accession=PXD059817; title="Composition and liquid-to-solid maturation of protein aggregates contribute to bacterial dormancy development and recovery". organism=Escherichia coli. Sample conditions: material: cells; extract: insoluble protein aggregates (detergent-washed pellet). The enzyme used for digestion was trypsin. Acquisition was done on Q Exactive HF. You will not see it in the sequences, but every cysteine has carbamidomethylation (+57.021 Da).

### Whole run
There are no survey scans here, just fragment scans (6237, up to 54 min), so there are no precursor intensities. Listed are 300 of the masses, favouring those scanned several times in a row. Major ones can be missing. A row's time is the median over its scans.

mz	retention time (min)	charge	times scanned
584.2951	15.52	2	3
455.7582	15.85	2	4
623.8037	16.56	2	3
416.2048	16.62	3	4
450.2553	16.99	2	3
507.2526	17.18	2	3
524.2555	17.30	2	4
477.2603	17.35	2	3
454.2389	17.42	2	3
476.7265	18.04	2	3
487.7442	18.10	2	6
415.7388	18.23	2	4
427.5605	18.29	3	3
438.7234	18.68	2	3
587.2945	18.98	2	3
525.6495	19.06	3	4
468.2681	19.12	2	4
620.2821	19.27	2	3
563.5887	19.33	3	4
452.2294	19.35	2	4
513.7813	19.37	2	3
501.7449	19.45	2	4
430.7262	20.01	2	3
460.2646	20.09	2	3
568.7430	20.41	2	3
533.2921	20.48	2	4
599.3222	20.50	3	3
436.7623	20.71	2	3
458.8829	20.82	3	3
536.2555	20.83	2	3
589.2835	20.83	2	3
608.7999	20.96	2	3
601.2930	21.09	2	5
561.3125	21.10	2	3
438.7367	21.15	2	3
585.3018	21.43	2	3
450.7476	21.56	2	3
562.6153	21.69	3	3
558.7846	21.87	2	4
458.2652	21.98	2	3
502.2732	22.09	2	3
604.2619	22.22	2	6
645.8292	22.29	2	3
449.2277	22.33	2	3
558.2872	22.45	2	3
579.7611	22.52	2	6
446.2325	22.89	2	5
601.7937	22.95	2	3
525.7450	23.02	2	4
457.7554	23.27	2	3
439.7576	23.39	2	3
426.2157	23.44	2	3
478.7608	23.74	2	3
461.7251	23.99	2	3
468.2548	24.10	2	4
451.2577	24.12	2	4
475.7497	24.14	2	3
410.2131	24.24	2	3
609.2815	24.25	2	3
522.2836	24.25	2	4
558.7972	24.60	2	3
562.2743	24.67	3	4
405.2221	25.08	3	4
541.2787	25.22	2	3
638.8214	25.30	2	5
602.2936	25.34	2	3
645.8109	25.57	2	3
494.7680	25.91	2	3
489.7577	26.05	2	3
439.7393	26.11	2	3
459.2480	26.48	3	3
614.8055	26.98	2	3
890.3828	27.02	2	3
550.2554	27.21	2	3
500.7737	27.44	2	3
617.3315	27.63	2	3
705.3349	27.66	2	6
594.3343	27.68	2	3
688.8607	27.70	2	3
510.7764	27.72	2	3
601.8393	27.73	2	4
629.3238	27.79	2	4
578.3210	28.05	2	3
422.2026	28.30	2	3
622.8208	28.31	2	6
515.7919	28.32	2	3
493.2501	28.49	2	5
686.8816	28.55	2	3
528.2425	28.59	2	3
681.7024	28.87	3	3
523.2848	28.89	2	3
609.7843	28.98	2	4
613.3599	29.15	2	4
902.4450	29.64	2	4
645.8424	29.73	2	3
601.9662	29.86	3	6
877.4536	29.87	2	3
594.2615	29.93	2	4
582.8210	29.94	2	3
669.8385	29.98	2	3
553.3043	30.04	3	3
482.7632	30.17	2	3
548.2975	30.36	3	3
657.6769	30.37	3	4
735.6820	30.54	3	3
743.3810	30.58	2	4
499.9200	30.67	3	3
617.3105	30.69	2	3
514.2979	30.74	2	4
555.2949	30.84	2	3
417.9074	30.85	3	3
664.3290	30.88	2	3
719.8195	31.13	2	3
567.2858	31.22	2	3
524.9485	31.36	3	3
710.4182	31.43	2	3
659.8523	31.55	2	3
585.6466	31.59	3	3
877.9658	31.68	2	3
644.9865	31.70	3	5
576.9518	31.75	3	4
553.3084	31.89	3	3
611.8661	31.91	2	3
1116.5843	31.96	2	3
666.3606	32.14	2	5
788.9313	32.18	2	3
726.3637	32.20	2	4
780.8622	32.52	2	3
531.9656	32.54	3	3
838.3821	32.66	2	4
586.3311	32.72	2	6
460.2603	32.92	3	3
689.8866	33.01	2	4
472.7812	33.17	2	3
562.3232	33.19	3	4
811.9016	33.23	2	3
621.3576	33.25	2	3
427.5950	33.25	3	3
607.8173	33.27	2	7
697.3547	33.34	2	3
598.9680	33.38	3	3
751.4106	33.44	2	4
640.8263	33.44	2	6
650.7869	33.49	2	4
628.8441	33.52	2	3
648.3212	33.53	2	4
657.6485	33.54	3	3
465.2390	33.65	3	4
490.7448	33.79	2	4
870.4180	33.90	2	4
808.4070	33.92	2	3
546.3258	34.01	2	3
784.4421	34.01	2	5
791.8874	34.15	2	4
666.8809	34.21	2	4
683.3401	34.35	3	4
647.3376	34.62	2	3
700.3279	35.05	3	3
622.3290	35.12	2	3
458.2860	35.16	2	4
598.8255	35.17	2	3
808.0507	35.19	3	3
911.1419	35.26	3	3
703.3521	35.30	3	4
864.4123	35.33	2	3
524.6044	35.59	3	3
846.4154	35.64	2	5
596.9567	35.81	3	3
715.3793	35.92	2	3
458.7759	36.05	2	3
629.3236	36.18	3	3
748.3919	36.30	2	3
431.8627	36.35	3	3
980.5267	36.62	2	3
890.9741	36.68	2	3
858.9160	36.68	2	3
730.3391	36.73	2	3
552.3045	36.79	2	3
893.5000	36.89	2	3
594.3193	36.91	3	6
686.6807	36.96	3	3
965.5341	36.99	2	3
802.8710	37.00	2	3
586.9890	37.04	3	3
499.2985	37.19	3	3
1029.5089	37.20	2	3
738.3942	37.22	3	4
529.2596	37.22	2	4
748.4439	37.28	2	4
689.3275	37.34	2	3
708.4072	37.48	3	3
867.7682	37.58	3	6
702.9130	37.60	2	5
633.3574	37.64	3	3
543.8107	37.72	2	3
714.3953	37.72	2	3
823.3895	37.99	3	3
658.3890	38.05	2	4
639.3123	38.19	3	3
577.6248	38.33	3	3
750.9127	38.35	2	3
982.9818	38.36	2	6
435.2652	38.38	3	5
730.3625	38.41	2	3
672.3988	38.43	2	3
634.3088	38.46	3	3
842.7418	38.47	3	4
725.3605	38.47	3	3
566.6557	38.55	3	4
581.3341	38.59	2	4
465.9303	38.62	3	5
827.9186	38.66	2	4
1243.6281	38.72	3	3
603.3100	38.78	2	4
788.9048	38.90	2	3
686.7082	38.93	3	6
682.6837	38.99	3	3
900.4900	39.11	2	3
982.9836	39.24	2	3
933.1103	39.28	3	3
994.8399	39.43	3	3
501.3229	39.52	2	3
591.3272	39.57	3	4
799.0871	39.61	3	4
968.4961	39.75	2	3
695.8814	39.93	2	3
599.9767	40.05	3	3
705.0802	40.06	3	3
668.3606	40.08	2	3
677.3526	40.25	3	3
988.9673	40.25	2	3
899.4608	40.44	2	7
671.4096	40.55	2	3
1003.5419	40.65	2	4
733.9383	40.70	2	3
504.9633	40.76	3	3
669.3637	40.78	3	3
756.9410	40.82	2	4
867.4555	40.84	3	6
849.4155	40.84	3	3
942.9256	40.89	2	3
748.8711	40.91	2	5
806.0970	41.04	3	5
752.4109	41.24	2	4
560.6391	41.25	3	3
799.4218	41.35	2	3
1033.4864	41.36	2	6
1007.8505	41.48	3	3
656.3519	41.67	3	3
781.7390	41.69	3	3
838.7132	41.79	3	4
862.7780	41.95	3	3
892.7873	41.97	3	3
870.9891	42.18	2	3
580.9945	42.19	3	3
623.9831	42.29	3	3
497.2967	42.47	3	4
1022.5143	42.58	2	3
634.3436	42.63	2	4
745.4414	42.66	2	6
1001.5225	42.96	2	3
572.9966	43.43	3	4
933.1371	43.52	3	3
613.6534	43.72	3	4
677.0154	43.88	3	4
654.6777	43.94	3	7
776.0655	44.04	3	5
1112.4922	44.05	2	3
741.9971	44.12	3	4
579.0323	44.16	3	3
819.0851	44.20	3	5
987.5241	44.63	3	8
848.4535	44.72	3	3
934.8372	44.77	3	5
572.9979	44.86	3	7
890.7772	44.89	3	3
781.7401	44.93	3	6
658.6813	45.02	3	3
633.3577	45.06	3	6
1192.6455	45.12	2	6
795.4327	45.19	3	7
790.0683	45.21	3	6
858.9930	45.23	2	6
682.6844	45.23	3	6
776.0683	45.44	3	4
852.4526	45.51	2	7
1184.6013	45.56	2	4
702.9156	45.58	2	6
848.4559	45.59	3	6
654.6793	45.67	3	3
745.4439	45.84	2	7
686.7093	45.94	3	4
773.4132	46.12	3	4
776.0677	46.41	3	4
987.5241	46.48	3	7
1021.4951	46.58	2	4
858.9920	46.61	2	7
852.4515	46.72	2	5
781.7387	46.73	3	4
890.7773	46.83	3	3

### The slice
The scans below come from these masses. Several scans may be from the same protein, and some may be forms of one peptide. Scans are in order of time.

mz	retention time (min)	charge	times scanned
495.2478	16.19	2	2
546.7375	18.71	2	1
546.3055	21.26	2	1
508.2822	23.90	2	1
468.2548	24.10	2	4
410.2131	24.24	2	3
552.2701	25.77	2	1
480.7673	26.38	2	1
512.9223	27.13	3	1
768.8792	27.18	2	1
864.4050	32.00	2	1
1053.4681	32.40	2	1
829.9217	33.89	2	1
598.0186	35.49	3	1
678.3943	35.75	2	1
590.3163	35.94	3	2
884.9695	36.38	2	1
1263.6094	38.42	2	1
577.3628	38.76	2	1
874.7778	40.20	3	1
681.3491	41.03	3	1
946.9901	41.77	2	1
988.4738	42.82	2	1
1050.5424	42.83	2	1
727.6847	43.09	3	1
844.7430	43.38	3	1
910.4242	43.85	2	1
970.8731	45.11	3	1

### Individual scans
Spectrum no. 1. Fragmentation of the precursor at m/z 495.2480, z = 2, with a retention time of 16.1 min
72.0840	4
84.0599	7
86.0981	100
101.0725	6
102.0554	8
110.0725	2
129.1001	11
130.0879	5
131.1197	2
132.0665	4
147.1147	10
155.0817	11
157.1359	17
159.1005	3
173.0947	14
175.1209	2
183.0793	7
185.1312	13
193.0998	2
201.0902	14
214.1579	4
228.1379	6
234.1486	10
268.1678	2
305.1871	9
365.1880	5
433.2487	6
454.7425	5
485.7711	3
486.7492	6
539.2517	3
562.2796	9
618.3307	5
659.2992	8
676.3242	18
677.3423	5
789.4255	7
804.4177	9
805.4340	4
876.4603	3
What each peak is:
- 147.1147: y1 +K
- 234.1486: y2 +S
- 305.1871: y3 +A
- 433.2487: y4 +Q
- 676.3242: y6 +NE
- 789.4255: y7 +L
- 201.0902: b2 +EA
- 130.0879: y1-17
- 659.2992: y6-17
- 183.0793: b2-18
- 539.2517: b5-18
- 102.0554: a1
- 173.0947: a2
- 486.7492: precursor-17^2
- 157.1359: internal AL-28
- 185.1312: internal AL
- 228.1379: internal LN
- 86.0981: immonium L/I
- 101.0725: immonium Q
Proposed peptides: {"EALNEQASK": 0.99}
Source protein: Succinylornithine transaminase (astC, P77581)

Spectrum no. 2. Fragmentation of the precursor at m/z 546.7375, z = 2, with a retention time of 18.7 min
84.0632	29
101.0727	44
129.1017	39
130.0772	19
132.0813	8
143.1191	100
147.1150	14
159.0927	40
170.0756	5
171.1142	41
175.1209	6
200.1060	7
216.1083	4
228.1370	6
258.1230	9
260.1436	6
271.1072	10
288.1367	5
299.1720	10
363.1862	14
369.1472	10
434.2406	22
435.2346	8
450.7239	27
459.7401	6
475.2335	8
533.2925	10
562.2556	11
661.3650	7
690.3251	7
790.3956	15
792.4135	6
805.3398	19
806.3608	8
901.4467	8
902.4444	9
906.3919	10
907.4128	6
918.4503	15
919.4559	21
What each peak is:
- 175.1209: y1 +R
- 475.2335: y4 +GQD
- 562.2556: y5 +S
- 690.3251: y6 +Q
- 805.3398: y7 +D
- 906.3919: y8 +T
- 288.1367: b2 +WT
- 260.1436: a2
- 101.0727: immonium Q
- 159.0927: immonium W
Proposed peptides: {"WTDQSGQDR": 0.99}
Source protein: Single-stranded DNA-binding protein (ssb, P0AGE2)

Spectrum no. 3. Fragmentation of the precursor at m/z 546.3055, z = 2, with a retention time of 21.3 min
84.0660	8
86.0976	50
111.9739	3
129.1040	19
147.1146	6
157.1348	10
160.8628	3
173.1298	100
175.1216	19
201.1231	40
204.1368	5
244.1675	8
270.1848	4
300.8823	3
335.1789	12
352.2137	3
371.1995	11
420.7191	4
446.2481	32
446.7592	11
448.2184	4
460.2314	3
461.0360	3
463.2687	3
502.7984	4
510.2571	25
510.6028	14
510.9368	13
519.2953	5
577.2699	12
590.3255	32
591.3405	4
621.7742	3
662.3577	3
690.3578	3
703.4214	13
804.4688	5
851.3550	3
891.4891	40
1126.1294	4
What each peak is:
- 175.1216: y1 +R
- 519.2953: y4 +ESK
- 590.3255: y5 +A
- 703.4214: y6 +I
- 352.2137: y6^2
- 804.4688: y7 +T
- 891.4891: y8 +S
- 446.2481: y8^2
- 502.7984: y9^2 +I
- 201.1231: b2 +SI
- 371.1995: b4-18
- 173.1298: a2
- 86.0976: immonium L/I
Proposed peptides: {"SISTIAESKR": 0.99}
Source protein: Glutamate decarboxylase beta (gadB, P69911)

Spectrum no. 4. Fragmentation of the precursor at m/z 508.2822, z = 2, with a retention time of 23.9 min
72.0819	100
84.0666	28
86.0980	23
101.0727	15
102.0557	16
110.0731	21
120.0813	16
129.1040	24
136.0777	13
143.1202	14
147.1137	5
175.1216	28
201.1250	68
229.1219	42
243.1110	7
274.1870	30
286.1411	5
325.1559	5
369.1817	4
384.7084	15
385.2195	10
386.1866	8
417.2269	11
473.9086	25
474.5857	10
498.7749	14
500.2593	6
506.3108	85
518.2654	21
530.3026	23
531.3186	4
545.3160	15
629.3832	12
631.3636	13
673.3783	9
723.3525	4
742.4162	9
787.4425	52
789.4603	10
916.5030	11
What each peak is:
- 175.1216: y1 +R
- 417.2269: y3 +NQ
- 530.3026: y4 +L
- 629.3832: y5 +V
- 787.4425: y7 +GT
- 916.5030: y8 +E
- 229.1219: b2 +VE
- 286.1411: b3 +G
- 385.2195: y7-18^2
- 369.1817: b4-18
- 201.1250: a2
- 243.1110: internal NQ
- 72.0819: immonium V
- 86.0980: immonium L/I
- 101.0727: immonium Q
- 102.0557: immonium E
Proposed peptides: {"VEGTVLNQR": 0.90}
Source protein: Stationary phase-inducible protein CsiE (csiE, P54901)

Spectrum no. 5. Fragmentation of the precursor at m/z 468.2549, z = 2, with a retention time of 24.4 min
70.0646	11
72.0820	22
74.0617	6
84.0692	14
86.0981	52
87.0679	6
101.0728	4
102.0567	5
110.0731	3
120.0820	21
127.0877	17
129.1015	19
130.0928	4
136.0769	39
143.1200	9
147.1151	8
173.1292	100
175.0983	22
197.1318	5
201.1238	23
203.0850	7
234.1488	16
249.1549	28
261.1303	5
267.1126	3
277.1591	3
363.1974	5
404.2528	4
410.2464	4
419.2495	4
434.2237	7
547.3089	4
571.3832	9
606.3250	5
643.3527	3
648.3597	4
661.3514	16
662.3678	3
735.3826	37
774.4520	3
Compared with scan 3, this peptide measures about 156.10 Da lighter. Shared peaks include scan 3's b2. Shifted by that mass: scan 3's y5 to 434.2237 (y4 here), y6 to 547.3089 (y5 here), y7 to 648.3597 (y6 here), y8 to 735.3826 (y7 here).
What each peak is:
- 147.1151: y1 +K
- 234.1488: y2 +S
- 434.2237: y4 +AE
- 547.3089: y5 +I
- 648.3597: y6 +T
- 735.3826: y7 +S
- 201.1238: b2 +SI
- 129.1015: y1-18
- 173.1292: a2
- 86.0981: immonium L/I
- 102.0567: immonium E
Proposed peptides: {"SISTIAESK": 0.99}
Source protein: Glutamate decarboxylase beta (gadB, P69911)

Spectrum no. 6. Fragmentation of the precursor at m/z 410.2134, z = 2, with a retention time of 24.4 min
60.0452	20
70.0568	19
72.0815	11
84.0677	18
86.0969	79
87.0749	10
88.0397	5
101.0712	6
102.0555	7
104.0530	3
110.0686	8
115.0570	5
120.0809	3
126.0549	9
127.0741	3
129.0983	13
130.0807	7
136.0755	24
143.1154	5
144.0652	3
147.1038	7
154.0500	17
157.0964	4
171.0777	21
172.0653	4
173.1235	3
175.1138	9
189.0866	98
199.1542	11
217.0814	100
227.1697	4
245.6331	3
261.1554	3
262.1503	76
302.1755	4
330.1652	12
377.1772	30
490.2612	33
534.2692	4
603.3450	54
What each peak is:
- 262.1503: y2 +SR
- 377.1772: y3 +D
- 490.2612: y4 +L
- 245.6331: y4^2
- 603.3450: y5 +L
- 302.1755: y5^2
- 217.0814: b2 +SE
- 330.1652: b3 +L
- 60.0452: a1
- 189.0866: a2
- 86.0969: immonium L/I
- 88.0397: immonium D
- 102.0555: immonium E
Proposed peptides: {"SELLDSR": 0.95}
Source protein: Glutamate decarboxylase beta (gadB, P69911) (or a close relative)

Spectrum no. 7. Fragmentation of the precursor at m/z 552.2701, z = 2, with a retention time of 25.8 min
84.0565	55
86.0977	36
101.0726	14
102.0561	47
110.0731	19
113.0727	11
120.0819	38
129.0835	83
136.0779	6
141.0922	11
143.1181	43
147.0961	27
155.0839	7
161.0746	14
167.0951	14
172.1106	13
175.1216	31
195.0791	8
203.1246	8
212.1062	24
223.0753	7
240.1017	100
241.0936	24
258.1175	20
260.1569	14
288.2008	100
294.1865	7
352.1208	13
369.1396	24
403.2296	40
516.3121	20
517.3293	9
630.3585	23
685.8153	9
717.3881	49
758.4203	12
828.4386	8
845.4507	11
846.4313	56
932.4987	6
What each peak is:
- 175.1216: y1 +R
- 288.2008: y2 +L
- 403.2296: y3 +D
- 516.3121: y4 +L
- 630.3585: y5 +N
- 717.3881: y6 +S
- 846.4313: y7 +E
- 240.1017: b2-18
- 369.1396: b3-18
- 102.0561: a1
- 86.0977: immonium L/I
Proposed peptides: {"EQESNLDLR": 0.99}
Source protein: Protein YchN (ychN, P0AB53)

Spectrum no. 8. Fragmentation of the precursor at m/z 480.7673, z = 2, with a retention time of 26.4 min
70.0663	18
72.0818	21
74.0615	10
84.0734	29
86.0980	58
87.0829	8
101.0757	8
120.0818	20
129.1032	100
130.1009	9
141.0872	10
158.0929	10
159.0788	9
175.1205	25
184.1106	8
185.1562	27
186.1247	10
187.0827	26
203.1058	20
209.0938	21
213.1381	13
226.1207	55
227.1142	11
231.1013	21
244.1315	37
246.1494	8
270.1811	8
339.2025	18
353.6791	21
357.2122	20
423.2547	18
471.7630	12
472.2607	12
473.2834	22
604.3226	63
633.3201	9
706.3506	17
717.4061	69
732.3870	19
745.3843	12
What each peak is:
- 175.1205: y1 +R
- 473.2834: y4 +NLA
- 604.3226: y5 +M
- 717.4061: y6 +L
- 423.2547: y7^2 +K
- 244.1315: b2 +DK
- 357.2122: b3 +L
- 158.0929: y1-17
- 226.1207: b2-18
- 339.2025: b3-18
- 471.7630: precursor-18^2
- 472.2607: precursor-17^2
- 86.0980: immonium L/I
Proposed peptides: {"DKLMNLAR": 0.99}
Source protein: DNA-binding dual transcriptional regulator OmpR (ompR, P0AA18)

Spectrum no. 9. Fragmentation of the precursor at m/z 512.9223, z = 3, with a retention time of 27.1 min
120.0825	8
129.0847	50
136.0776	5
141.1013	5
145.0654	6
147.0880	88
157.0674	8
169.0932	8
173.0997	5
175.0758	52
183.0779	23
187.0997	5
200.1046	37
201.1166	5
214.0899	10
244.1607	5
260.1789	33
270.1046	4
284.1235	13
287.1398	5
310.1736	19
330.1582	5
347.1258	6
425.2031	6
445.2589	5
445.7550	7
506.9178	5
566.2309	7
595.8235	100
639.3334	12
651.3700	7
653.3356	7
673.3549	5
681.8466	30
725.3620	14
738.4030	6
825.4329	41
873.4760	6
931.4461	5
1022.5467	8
What each peak is:
- 651.3700: y5
- 1022.5467: y8 +DQK
- 595.8235: y10^2 +PA
- 653.3356: y11^2 +D
- 681.8466: y12^2 +G
- 725.3620: y13^2 +S
- 445.2589: y7-18^2
- 445.7550: y7-17^2
- 506.9178: precursor-18^3
- 284.1235: internal DPA
- 136.0776: immonium Y
Proposed peptides: {"SSGDPADQKYVELK": 0.90}
Source protein: Protein ElaB (elaB, P0AEH7)

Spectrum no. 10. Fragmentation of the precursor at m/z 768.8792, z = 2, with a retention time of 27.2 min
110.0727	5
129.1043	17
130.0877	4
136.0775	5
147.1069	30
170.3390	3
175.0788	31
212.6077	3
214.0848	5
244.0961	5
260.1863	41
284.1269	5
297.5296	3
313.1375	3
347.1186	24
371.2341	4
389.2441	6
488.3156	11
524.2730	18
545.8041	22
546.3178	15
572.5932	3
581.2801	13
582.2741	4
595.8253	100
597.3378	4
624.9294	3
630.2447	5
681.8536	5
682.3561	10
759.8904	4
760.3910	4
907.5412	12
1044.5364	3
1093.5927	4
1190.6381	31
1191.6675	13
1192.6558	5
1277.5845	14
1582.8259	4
What each peak is:
- 389.2441: y3 +ELK
- 488.3156: y4 +V
- 907.5412: y7 +QKY
- 1093.5927: y9 +AD
- 1190.6381: y10 +P
- 595.8253: y10^2
- 681.8536: y12^2 +GD
- 347.1186: b4
- 630.2447: b7 +PAD
- 1277.5845: b12
- 129.1043: y1-18
- 130.0877: y1-17
- 371.2341: y3-18
- 214.0848: b3-18
- 759.8904: precursor-18^2
- 244.0961: internal DQ
- 284.1269: internal DPA
- 136.0775: immonium Y
- 760.3910: precursor-18^2+i
Proposed peptides: {"SSGDPADQKYVELK": 0.99}
Source protein: Protein ElaB (elaB, P0AEH7)

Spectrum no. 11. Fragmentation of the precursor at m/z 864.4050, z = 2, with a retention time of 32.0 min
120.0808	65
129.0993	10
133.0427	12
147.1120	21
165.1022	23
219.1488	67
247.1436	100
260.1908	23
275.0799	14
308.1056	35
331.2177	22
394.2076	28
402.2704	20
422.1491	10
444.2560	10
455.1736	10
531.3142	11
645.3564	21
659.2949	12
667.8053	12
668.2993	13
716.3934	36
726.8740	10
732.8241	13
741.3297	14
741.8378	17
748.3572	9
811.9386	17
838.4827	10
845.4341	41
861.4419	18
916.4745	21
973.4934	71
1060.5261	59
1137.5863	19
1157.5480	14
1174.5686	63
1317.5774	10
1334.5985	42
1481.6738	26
What each peak is:
- 147.1120: y1 +K
- 402.2704: y4 +AAL
- 531.3142: y5 +E
- 645.3564: y6 +N
- 716.3934: y7 +A
- 845.4341: y8 +E
- 916.4745: y9 +A
- 973.4934: y10 +G
- 1060.5261: y11 +S
- 1174.5686: y12 +N
- 1334.5985: y13 +C
- 667.8053: y13^2
- 1481.6738: y14 +F
- 741.3297: y14^2
- 247.1436: b2 +VF
- 394.2076: b3 +F
- 1157.5480: y12-17
- 1317.5774: y13-17
- 659.2949: y13-17^2
- 732.8241: y14-17^2
- 219.1488: a2
- 275.0799: internal CN
- 308.1056: internal FC
- 422.1491: internal FCN
- 455.1736: internal FFC
- 120.0808: immonium F
- 133.0427: immonium C(cam)
- 741.8378: y14^2+i
Proposed peptides: {"VFFCNSGAEANEAALK": 0.99}
Source protein: Succinylornithine transaminase (astC, P77581)

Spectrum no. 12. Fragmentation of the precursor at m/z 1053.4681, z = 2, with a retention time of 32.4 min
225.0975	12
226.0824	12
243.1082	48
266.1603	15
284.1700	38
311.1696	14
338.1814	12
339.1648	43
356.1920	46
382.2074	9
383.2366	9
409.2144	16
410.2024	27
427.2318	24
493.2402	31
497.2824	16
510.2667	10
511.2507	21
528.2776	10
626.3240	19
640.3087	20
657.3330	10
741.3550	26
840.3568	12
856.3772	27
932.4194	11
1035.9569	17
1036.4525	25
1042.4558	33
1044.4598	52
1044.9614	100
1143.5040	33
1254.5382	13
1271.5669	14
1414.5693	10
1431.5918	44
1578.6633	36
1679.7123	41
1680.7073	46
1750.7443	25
What each peak is:
- 284.1700: y2 +HK
- 383.2366: y3 +V
- 497.2824: y4 +N
- 626.3240: y5 +E
- 741.3550: y6 +D
- 856.3772: y7 +D
- 1042.4558: y8 +W
- 1143.5040: y9 +T
- 1271.5669: y10 +Q
- 1431.5918: y11 +C
- 1578.6633: y12 +F
- 1679.7123: y13 +T
- 840.3568: y13^2
- 1750.7443: y14 +A
- 932.4194: y15^2 +L
- 243.1082: b2 +QN
- 356.1920: b3 +L
- 427.2318: b4 +A
- 528.2776: b5 +T
- 266.1603: y2-18
- 1254.5382: y10-17
- 1414.5693: y11-17
- 225.0975: b2-18
- 226.0824: b2-17
- 338.1814: b3-18
- 339.1648: b3-17
- 409.2144: b4-18
- 410.2024: b4-17
- 510.2667: b5-18
- 511.2507: b5-17
- 657.3330: b6-18
- 1044.4598: precursor-18^2
- 1044.9614: precursor-17^2
- 1680.7073: y13+i
Proposed peptides: {"QNLATFCQTWDDENVHK": 0.99}
Source protein: Glutamate decarboxylase beta (gadB, P69911) (or a close relative)

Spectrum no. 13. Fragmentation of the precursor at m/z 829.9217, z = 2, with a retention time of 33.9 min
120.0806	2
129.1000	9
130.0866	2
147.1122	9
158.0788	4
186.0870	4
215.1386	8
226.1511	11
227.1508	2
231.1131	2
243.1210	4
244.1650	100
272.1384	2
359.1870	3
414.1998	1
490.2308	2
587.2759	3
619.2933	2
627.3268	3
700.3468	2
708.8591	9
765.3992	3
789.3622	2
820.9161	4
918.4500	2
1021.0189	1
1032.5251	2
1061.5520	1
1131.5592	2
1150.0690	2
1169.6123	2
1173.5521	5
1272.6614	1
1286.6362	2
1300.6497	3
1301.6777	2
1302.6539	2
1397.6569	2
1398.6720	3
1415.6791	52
What each peak is:
- 147.1122: y1 +K
- 244.1650: y2 +P
- 490.2308: y4 +MD
- 1032.5251: y9
- 708.8591: y12^2 +PMR
- 765.3992: y13^2 +I
- 627.3268: b5
- 1169.6123: b10
- 1300.6497: b11 +M
- 1415.6791: b12 +D
- 130.0866: y1-17
- 619.2933: y5-18
- 700.3468: y12-17^2
- 1397.6569: b12-18
- 215.1386: a2
- 1272.6614: a11
- 820.9161: precursor-18^2
- 186.0870: internal GQ
- 120.0806: immonium F
- 1398.6720: b12-18+i
Proposed peptides: {"EIPMRPGQLFMDPK": 0.99}
Source protein: Glutamate decarboxylase beta (gadB, P69911) (or a close relative)

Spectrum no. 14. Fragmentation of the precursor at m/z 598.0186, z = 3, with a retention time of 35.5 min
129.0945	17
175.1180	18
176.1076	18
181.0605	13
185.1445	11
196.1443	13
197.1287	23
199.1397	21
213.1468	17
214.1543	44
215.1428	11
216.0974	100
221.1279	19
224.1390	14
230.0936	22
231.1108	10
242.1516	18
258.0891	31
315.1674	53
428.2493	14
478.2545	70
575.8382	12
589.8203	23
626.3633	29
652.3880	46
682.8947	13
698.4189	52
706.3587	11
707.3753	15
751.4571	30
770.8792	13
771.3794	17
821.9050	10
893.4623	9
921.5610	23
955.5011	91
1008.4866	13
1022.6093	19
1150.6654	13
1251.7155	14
What each peak is:
- 175.1180: y1 +R
- 652.3880: y6
- 751.4571: y7 +V
- 921.5610: y9 +GL
- 1022.6093: y10 +T
- 1150.6654: y12 +GA
- 575.8382: y12^2
- 1251.7155: y13 +T
- 626.3633: y13^2
- 216.0974: b2 +SQ
- 315.1674: b3 +V
- 428.2493: b4 +L
Proposed peptides: {"SQVLITGATGLVGGHLLR": 0.99}
Source protein: Putative NAD(P)-binding protein YraR (yraR, P45469)

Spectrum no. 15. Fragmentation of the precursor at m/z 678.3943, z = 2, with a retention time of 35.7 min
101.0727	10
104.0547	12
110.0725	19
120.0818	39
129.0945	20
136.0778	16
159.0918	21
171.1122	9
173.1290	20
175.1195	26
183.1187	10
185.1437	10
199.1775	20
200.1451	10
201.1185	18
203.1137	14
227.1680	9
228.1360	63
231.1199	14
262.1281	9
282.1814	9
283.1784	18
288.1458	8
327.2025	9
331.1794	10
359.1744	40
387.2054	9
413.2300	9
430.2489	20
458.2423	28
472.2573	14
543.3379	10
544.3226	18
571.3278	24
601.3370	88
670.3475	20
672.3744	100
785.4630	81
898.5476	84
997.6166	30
What each peak is:
- 175.1195: y1 +R
- 544.3226: y5
- 601.3370: y6 +G
- 672.3744: y7 +A
- 785.4630: y8 +I
- 898.5476: y9 +L
- 997.6166: y10 +V
- 228.1360: b3 +AGV
- 359.1744: b4 +M
- 458.2423: b5 +V
- 571.3278: b6 +L
- 101.0727: a2
- 331.1794: a4
- 430.2489: a5
- 387.2054: internal GVMV
- 104.0547: immonium M
Proposed peptides: {"AGVMVLIAGGNVVR": 0.99}
Source protein: Succinylornithine transaminase (astC, P77581)

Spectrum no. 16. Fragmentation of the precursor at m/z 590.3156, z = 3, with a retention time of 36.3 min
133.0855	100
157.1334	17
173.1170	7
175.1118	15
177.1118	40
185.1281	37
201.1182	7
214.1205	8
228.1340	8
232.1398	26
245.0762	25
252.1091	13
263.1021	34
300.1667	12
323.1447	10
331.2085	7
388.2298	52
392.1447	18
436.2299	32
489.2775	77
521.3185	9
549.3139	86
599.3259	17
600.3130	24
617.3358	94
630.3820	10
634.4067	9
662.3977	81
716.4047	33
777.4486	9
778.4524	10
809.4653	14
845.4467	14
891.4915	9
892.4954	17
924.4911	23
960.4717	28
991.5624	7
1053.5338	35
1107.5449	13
What each peak is:
- 232.1398: y2 +GR
- 331.2085: y3 +V
- 388.2298: y4 +G
- 489.2775: y5 +T
- 617.3358: y6 +Q
- 716.4047: y7 +V
- 845.4467: y8 +E
- 960.4717: y9 +D
- 1107.5449: y10 +F
- 252.1091: b2 +HN
- 323.1447: b3 +A
- 436.2299: b4 +L
- 549.3139: b5 +L
- 662.3977: b6 +I
- 809.4653: b7 +F
- 924.4911: b8 +D
- 1053.5338: b9 +E
- 599.3259: y6-18
- 600.3130: y6-17
- 300.1667: y6-18^2
- 521.3185: a5
- 634.4067: a6
- 157.1334: internal AL-28
- 185.1281: internal AL
- 214.1205: internal GVG
- 228.1340: internal VQ
- 245.0762: internal DE
- 263.1021: internal FD
- 392.1447: internal FDE
Proposed peptides: {"HNALLIFDEVQTGVGR": 0.99}
Source protein: Succinylornithine transaminase (astC, P77581)

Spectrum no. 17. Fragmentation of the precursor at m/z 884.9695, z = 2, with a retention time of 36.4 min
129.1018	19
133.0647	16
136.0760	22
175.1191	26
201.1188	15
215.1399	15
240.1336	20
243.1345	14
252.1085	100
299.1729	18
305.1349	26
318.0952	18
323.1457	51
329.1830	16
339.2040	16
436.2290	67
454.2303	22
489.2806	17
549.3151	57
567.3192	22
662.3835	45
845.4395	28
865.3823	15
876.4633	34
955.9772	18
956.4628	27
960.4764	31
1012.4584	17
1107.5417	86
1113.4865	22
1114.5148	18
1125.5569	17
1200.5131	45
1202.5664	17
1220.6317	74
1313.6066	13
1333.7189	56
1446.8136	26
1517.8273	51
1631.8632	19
The same neutral mass as scan 16, in a different charge state and at about the same time. Shared peaks include scan 16's b2, b3, b4, b5, y5, y8, y9 and y10.
What each peak is:
- 175.1191: y1 +R
- 489.2806: y5
- 845.4395: y8 +EVQ
- 960.4764: y9 +D
- 1107.5417: y10 +F
- 1220.6317: y11 +I
- 1333.7189: y12 +L
- 1446.8136: y13 +L
- 1517.8273: y14 +A
- 1631.8632: y15 +N
- 252.1085: b2 +HN
- 323.1457: b3 +A
- 436.2290: b4 +L
- 549.3151: b5 +L
- 305.1349: b3-18
- 454.2303: b8-17^2
- 876.4633: precursor-17^2
- 299.1729: internal NAL
- 329.1830: internal VQT
Proposed peptides: {"HNALLIFDEVQTGVGR": 0.99}
Source protein: Succinylornithine transaminase (astC, P77581)

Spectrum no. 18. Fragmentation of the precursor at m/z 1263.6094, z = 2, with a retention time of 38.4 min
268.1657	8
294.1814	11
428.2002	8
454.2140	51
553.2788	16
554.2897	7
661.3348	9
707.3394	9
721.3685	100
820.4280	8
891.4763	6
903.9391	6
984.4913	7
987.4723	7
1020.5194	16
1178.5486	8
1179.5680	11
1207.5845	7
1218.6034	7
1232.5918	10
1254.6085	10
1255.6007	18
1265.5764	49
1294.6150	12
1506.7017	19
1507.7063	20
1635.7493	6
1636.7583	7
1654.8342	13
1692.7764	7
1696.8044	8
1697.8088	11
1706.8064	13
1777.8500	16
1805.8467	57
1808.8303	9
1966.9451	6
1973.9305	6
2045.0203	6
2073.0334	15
What each peak is:
- 294.1814: y2 +FK
- 454.2140: y3 +C
- 553.2788: y4 +V
- 721.3685: y6 +PA
- 891.4763: y8 +GI
- 1020.5194: y9 +E
- 1232.5918: y11 +PD
- 1706.8064: y15
- 1966.9451: y17 +FI
- 1178.5486: y20^2 +PYE
- 268.1657: b3 +LGP
- 707.3394: b6 +YEF
- 820.4280: b7 +I
- 1294.6150: b11
- 1506.7017: b13 +PD
- 1635.7493: b14 +E
- 1692.7764: b15 +G
- 1805.8467: b16 +I
- 1973.9305: b18 +PA
- 987.4723: b18^2
- 2073.0334: b19 +V
- 1777.8500: a16
- 2045.0203: a19
- 1254.6085: precursor-18^2
- 1507.7063: b13+i
- 1636.7583: b14+i
Proposed peptides: {"LGPYEFICTGRPDEGIPAVCFK": 0.99}
Source protein: Glutamate decarboxylase beta (gadB, P69911) (or a close relative)

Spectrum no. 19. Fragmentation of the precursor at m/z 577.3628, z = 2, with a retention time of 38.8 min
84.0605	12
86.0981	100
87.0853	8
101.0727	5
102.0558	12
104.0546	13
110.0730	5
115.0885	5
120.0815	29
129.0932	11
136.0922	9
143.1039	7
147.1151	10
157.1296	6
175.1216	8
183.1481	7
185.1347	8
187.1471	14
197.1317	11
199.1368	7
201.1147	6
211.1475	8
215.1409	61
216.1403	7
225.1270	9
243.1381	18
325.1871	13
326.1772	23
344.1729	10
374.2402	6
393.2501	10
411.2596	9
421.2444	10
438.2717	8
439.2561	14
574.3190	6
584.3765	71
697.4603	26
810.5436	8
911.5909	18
What each peak is:
- 147.1151: y1 +K
- 374.2402: y3 +NI
- 584.3765: y5 +PL
- 697.4603: y6 +L
- 810.5436: y7 +L
- 911.5909: y8 +T
- 439.2561: b4-18
- 102.0558: a1
- 215.1409: a2
- 325.1871: internal PLN
- 438.2717: internal LPLN
- 86.0981: immonium L/I
Proposed peptides: {"ELTLLPLNIK": 0.99}
Source protein: Stationary phase-inducible protein CsiE (csiE, P54901)

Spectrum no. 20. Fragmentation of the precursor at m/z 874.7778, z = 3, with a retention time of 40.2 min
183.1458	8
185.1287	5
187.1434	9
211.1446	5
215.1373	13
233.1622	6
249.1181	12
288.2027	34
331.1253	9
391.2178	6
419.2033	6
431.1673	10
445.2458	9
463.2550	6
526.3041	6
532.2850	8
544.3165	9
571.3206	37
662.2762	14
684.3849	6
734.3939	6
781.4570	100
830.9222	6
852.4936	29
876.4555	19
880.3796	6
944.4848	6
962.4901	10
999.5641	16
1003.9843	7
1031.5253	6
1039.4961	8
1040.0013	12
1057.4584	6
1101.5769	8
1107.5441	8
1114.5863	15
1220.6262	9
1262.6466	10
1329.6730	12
What each peak is:
- 288.2027: y2 +IR
- 571.3206: y5 +PAD
- 781.4570: y7 +PL
- 852.4936: y8 +A
- 999.5641: y9 +F
- 1114.5863: y10 +D
- 1329.6730: y12 +SQ
- 830.9222: y15^2 +PAY
- 215.1373: b2 +TL
- 463.2550: b4 +FT
- 962.4901: b10
- 445.2458: b4-18
- 544.3165: b5-18
- 944.4848: b10-18
- 187.1434: a2
- 211.1446: internal PL
- 331.1253: internal SQD
- 662.2762: internal PAYSQD
Proposed peptides: {"TLFTVSAGGQPAYSQDFAPLPADIR": 0.90}
Source protein: Succinylornithine transaminase (astC, P77581)

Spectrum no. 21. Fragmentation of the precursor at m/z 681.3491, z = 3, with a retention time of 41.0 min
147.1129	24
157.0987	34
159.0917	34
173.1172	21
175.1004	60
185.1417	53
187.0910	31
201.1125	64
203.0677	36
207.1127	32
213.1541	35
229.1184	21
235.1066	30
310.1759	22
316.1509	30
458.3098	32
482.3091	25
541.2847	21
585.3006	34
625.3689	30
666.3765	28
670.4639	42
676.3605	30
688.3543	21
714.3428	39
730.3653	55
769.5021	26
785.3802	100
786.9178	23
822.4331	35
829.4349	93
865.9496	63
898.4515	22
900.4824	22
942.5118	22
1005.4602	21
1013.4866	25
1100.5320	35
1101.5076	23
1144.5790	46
What each peak is:
- 147.1129: y1 +K
- 310.1759: y2 +Y
- 585.3006: y4 +FQ
- 714.3428: y5 +E
- 785.3802: y6 +A
- 1013.4866: y8 +DI
- 1100.5320: y9 +S
- 786.9178: y13^2
- 730.3653: b7
- 829.4349: b8 +V
- 942.5118: b9 +L
- 1144.5790: b11 +SD
- 316.1509: internal LSD
Proposed peptides: {"GFAHGFLVLSDIAEFQYK": 0.99}
Source protein: dTDP-4-dehydrorhamnose 3,5-epimerase (rfbC, P37745)

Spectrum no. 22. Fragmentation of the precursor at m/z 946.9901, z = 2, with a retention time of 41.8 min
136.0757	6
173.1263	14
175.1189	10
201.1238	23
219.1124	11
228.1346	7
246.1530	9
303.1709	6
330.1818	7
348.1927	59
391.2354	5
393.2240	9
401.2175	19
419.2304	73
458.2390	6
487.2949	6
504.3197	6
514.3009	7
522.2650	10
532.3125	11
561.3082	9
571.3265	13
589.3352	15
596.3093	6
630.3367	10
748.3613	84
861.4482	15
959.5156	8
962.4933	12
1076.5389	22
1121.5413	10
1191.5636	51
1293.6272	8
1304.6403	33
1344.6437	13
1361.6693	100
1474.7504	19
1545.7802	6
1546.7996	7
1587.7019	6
What each peak is:
- 175.1189: y1 +R
- 246.1530: y2 +A
- 393.2240: y3 +F
- 522.2650: y4 +E
- 748.3613: y6 +PE
- 861.4482: y7 +L
- 962.4933: y8 +T
- 1076.5389: y9 +N
- 1191.5636: y10 +D
- 1304.6403: y11 +I
- 1361.6693: y12 +G
- 1474.7504: y13 +I
- 1545.7802: y14 +A
- 201.1238: b2 +SL
- 348.1927: b3 +F
- 419.2304: b4 +A
- 532.3125: b5 +I
- 589.3352: b6 +G
- 1344.6437: y12-17
- 330.1818: b3-18
- 401.2175: b4-18
- 514.3009: b5-18
- 571.3265: b6-18
- 173.1263: a2
- 391.2354: a4
- 504.3197: a5
- 219.1124: internal FA
Proposed peptides: {"SLFAIGIDNTLPEEFAR": 0.99}
Source protein: Stationary phase-inducible protein CsiE (csiE, P54901)

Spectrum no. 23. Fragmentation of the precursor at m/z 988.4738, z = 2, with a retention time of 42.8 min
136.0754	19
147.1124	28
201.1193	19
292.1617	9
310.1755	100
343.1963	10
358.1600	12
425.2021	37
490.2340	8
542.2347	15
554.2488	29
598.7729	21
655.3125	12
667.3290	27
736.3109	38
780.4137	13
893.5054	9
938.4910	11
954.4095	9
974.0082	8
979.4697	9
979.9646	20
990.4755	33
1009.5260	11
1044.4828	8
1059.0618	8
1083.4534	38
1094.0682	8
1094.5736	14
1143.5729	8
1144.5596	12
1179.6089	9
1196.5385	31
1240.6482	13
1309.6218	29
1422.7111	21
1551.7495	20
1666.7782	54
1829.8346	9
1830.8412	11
What each peak is:
- 147.1124: y1 +K
- 310.1755: y2 +Y
- 425.2021: y3 +D
- 554.2488: y4 +E
- 667.3290: y5 +L
- 780.4137: y6 +L
- 893.5054: y7 +L
- 1240.6482: y10 +FAE
- 490.2340: b4
- 736.3109: b6 +MD
- 954.4095: b8 +FA
- 1083.4534: b9 +E
- 542.2347: b9^2
- 1196.5385: b10 +L
- 598.7729: b10^2
- 1309.6218: b11 +L
- 655.3125: b11^2
- 1422.7111: b12 +L
- 1551.7495: b13 +E
- 1666.7782: b14 +D
- 1829.8346: b15 +Y
- 979.4697: precursor-18^2
- 979.9646: precursor-17^2
- 358.1600: internal LED
- 136.0754: immonium Y
- 1830.8412: b15+i
Proposed peptides: {"RGFEMDFAELLLEDYK": 0.99}
Source protein: Glutamate decarboxylase beta (gadB, P69911) (or a close relative)

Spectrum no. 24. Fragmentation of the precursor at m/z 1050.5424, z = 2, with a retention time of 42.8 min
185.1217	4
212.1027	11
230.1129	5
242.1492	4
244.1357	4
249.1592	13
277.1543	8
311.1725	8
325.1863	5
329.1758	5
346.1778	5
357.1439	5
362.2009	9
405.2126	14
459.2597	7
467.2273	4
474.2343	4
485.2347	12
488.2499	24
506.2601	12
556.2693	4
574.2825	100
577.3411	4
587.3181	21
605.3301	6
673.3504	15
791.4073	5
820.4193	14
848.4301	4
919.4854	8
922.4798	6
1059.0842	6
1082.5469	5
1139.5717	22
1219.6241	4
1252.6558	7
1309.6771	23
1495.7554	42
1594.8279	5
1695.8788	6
What each peak is:
- 362.2009: y4
- 574.2825: y6 +PD
- 673.3504: y7 +V
- 820.4193: y8 +F
- 919.4854: y9 +V
- 1082.5469: y10 +Y
- 1139.5717: y11 +G
- 1252.6558: y12 +L
- 1309.6771: y13 +G
- 1495.7554: y14 +W
- 1594.8279: y15 +V
- 1695.8788: y16 +T
- 277.1543: b2 +YI
- 405.2126: b3 +Q
- 506.2601: b4 +T
- 605.3301: b5 +V
- 791.4073: b6 +W
- 848.4301: b7 +G
- 556.2693: y6-18
- 488.2499: b4-18
- 587.3181: b5-18
- 249.1592: a2
- 212.1027: internal QT-18
- 230.1129: internal QT
- 242.1492: internal IQ
- 467.2273: internal GYVF
- 485.2347: internal PDGSK
Proposed peptides: {"YIQTVWGLGYVFVPDGSKA": 0.99}
Source protein: DNA-binding dual transcriptional regulator OmpR (ompR, P0AA18)

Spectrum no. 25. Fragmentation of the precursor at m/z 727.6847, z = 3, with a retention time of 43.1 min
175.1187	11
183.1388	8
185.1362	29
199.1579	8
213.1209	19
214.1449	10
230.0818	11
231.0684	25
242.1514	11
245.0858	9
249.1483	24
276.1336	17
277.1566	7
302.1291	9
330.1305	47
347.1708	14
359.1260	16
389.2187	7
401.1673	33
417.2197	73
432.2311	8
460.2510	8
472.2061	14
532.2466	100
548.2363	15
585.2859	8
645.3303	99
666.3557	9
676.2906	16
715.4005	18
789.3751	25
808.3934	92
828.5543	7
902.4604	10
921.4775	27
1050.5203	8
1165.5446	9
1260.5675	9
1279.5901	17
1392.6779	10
What each peak is:
- 175.1187: y1 +R
- 417.2197: y4 +GNA
- 532.2466: y5 +D
- 645.3303: y6 +L
- 808.3934: y7 +Y
- 921.4775: y8 +L
- 1050.5203: y9 +E
- 1165.5446: y10 +D
- 1279.5901: y11 +N
- 1392.6779: y12 +I
- 330.1305: b3 +DDV
- 401.1673: b4 +A
- 548.2363: b5 +F
- 676.2906: b6 +Q
- 789.3751: b7 +I
- 902.4604: b8 +I
- 1260.5675: b11 +NDE
- 242.1514: internal QI
- 276.1336: internal FQ
- 277.1566: internal LY
- 347.1708: internal AFQ
- 389.2187: internal FQI
- 460.2510: internal AFQI
- 472.2061: internal INDE
Proposed peptides: {"DDVAFQIINDELYLDGNAR": 0.99}
Source protein: Glutamate decarboxylase beta (gadB, P69911) (or a close relative)

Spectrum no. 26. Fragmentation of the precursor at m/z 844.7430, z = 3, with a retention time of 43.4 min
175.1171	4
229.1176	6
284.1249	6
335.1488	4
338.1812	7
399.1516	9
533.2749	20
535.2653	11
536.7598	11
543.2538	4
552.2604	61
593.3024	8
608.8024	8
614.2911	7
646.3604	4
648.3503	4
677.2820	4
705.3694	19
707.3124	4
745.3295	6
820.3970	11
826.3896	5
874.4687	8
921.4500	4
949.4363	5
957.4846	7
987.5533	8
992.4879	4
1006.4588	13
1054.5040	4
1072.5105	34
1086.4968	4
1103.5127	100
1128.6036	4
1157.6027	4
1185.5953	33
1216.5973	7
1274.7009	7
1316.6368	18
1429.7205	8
What each peak is:
- 175.1171: y1 +R
- 335.1488: y2 +C
- 535.2653: y4 +SI
- 648.3503: y5 +L
- 705.3694: y6 +G
- 820.3970: y7 +D
- 949.4363: y8 +E
- 1006.4588: y9 +G
- 1103.5127: y10 +P
- 552.2604: y10^2
- 1216.5973: y11 +L
- 608.8024: y11^2
- 614.2911: b5
- 745.3295: b6 +M
- 957.4846: b8 +VL
- 1072.5105: b9 +D
- 536.7598: b9^2
- 1185.5953: b10 +L
- 593.3024: b10^2
- 1316.6368: b11 +M
- 1429.7205: b12 +L
- 1086.4968: y10-17
- 543.2538: y10-18^2
- 826.3896: b7-18
- 1054.5040: b9-18
- 1157.6027: a10
- 229.1176: internal LD
- 284.1249: internal PGE
- 399.1516: internal PGED
Proposed peptides: {"ESFHLMVLDLMLPGEDGLSICR": 0.99}
Source protein: DNA-binding dual transcriptional regulator OmpR (ompR, P0AA18)

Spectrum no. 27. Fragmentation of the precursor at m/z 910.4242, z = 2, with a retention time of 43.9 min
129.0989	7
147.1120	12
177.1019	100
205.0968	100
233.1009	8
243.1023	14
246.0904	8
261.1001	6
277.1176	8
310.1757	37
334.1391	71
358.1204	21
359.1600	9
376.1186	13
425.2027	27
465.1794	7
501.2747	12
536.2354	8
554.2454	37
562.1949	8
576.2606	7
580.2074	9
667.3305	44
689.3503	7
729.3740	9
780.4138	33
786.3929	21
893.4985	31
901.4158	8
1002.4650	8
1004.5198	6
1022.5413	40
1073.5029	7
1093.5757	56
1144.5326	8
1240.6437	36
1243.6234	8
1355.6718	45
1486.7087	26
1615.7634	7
Compared with scan 23, the neutral mass is about 156.10 Da lighter. Recurring here: that scan's y1, y2, y3, y4, y5, y6, y7 and y10. Shifted by that mass: that scan's b4 to 334.1391 (b3 here), b6 to 580.2074 (b5 here).
What each peak is:
- 147.1120: y1 +K
- 310.1757: y2 +Y
- 425.2027: y3 +D
- 554.2454: y4 +E
- 667.3305: y5 +L
- 780.4138: y6 +L
- 893.4985: y7 +L
- 1022.5413: y8 +E
- 1093.5757: y9 +A
- 1240.6437: y10 +F
- 1355.6718: y11 +D
- 1486.7087: y12 +M
- 1615.7634: y13 +E
- 205.0968: b2 +GF
- 334.1391: b3 +E
- 465.1794: b4 +M
- 580.2074: b5 +D
- 536.2354: y4-18
- 1004.5198: y8-18
- 562.1949: b5-18
- 177.1019: a2
- 901.4158: precursor-18^2
- 277.1176: internal FE
- 376.1186: internal EMD
Proposed peptides: {"GFEMDFAELLLEDYK": 0.99}
Source protein: Glutamate decarboxylase beta (gadB, P69911) (or a close relative)
Further peaks fit a co-eluting peptide: NMITGAAQMDGAILVVAATDGPMPQTR (3+), giving b2 246.0904, y4 501.2747, y6 729.3740, y7 786.3929, y9 1002.4650, y10 1073.5029

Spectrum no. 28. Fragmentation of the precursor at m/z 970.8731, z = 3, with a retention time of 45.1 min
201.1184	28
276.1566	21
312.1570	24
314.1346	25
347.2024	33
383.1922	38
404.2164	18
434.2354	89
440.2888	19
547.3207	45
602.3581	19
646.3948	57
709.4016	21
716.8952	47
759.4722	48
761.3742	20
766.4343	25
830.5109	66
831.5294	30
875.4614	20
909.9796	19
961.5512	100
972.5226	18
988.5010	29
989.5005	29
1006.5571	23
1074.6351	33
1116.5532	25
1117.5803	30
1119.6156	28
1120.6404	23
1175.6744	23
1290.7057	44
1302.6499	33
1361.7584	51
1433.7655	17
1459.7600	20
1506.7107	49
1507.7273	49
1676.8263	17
What each peak is:
- 347.2024: y3 +TAR
- 434.2354: y4 +S
- 547.3207: y5 +L
- 646.3948: y6 +V
- 759.4722: y7 +L
- 830.5109: y8 +A
- 961.5512: y9 +M
- 1074.6351: y10 +L
- 1175.6744: y11 +T
- 1290.7057: y12 +D
- 1361.7584: y13 +A
- 709.4016: b6
- 716.8952: b13-18^2
- 766.4343: b14-18^2
- 909.9796: b17-18^2
Proposed peptides: {"ILLMHTPTVLTETVADTLMALVLSTAR": 0.99}
Source protein: Glyoxylate/hydroxypyruvate reductase B (tkrA, P58220) (or a close relative)

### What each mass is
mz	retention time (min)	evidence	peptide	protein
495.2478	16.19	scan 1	EALNEQASK	astC
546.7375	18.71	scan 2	WTDQSGQDR	ssb
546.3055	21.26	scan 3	SISTIAESKR	gadB
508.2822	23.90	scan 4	VEGTVLNQR	csiE
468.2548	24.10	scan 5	SISTIAESK	gadB
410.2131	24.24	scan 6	SELLDSR	gadB (or a close relative)
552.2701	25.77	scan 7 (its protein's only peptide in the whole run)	EQESNLDLR	ychN (rests on one peptide)
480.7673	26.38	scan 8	DKLMNLAR	ompR
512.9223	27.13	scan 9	SSGDPADQKYVELK	elaB
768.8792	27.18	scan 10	SSGDPADQKYVELK	elaB
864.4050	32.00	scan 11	VFFCNSGAEANEAALK	astC
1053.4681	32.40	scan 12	QNLATFCQTWDDENVHK	gadB (or a close relative)
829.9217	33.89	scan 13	EIPMRPGQLFMDPK	gadB (or a close relative)
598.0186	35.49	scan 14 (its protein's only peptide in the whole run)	SQVLITGATGLVGGHLLR	yraR (rests on one peptide)
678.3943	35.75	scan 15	AGVMVLIAGGNVVR	astC
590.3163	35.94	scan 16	HNALLIFDEVQTGVGR	astC
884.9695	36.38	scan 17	HNALLIFDEVQTGVGR	astC
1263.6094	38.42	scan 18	LGPYEFICTGRPDEGIPAVCFK	gadB (or a close relative)
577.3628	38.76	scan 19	ELTLLPLNIK	csiE
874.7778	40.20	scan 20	TLFTVSAGGQPAYSQDFAPLPADIR	astC
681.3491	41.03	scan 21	GFAHGFLVLSDIAEFQYK	rfbC
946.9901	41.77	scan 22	SLFAIGIDNTLPEEFAR	csiE
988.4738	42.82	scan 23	RGFEMDFAELLLEDYK	gadB (or a close relative)
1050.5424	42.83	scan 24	YIQTVWGLGYVFVPDGSKA	ompR
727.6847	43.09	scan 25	DDVAFQIINDELYLDGNAR	gadB (or a close relative)
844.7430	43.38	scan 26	ESFHLMVLDLMLPGEDGLSICR	ompR
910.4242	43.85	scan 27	GFEMDFAELLLEDYK	gadB (or a close relative)
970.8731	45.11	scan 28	ILLMHTPTVLTETVADTLMALVLSTAR	tkrA (or a close relative)

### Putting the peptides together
- Scans 1, 11, 15, 16, 17 and 20: 5 peptides of Succinylornithine transaminase (astC, P77581). These scans cover residues 62-70, 99-114, 142-166, 216-231 and 361-374 of its 406 residues.
- Scans 3, 5, 6, 12, 13, 18, 23, 25 and 27: 9 peptides of Glutamate decarboxylase beta (gadB, P69911). These scans cover residues 11-17, 22-31, 39-74, 179-192, 360-381 and 427-442 of its 466 residues. 7 of the peptides could also come from a close relative.
- Scans 4, 19 and 22: 3 peptides of Stationary phase-inducible protein CsiE (csiE, P54901). These scans cover residues 76-84, 274-290 and 361-370 of its 426 residues.
- Scans 8, 24 and 26: 3 peptides of DNA-binding dual transcriptional regulator OmpR (ompR, P0AA18). These scans cover residues 47-68, 183-190 and 221-239 of its 239 residues.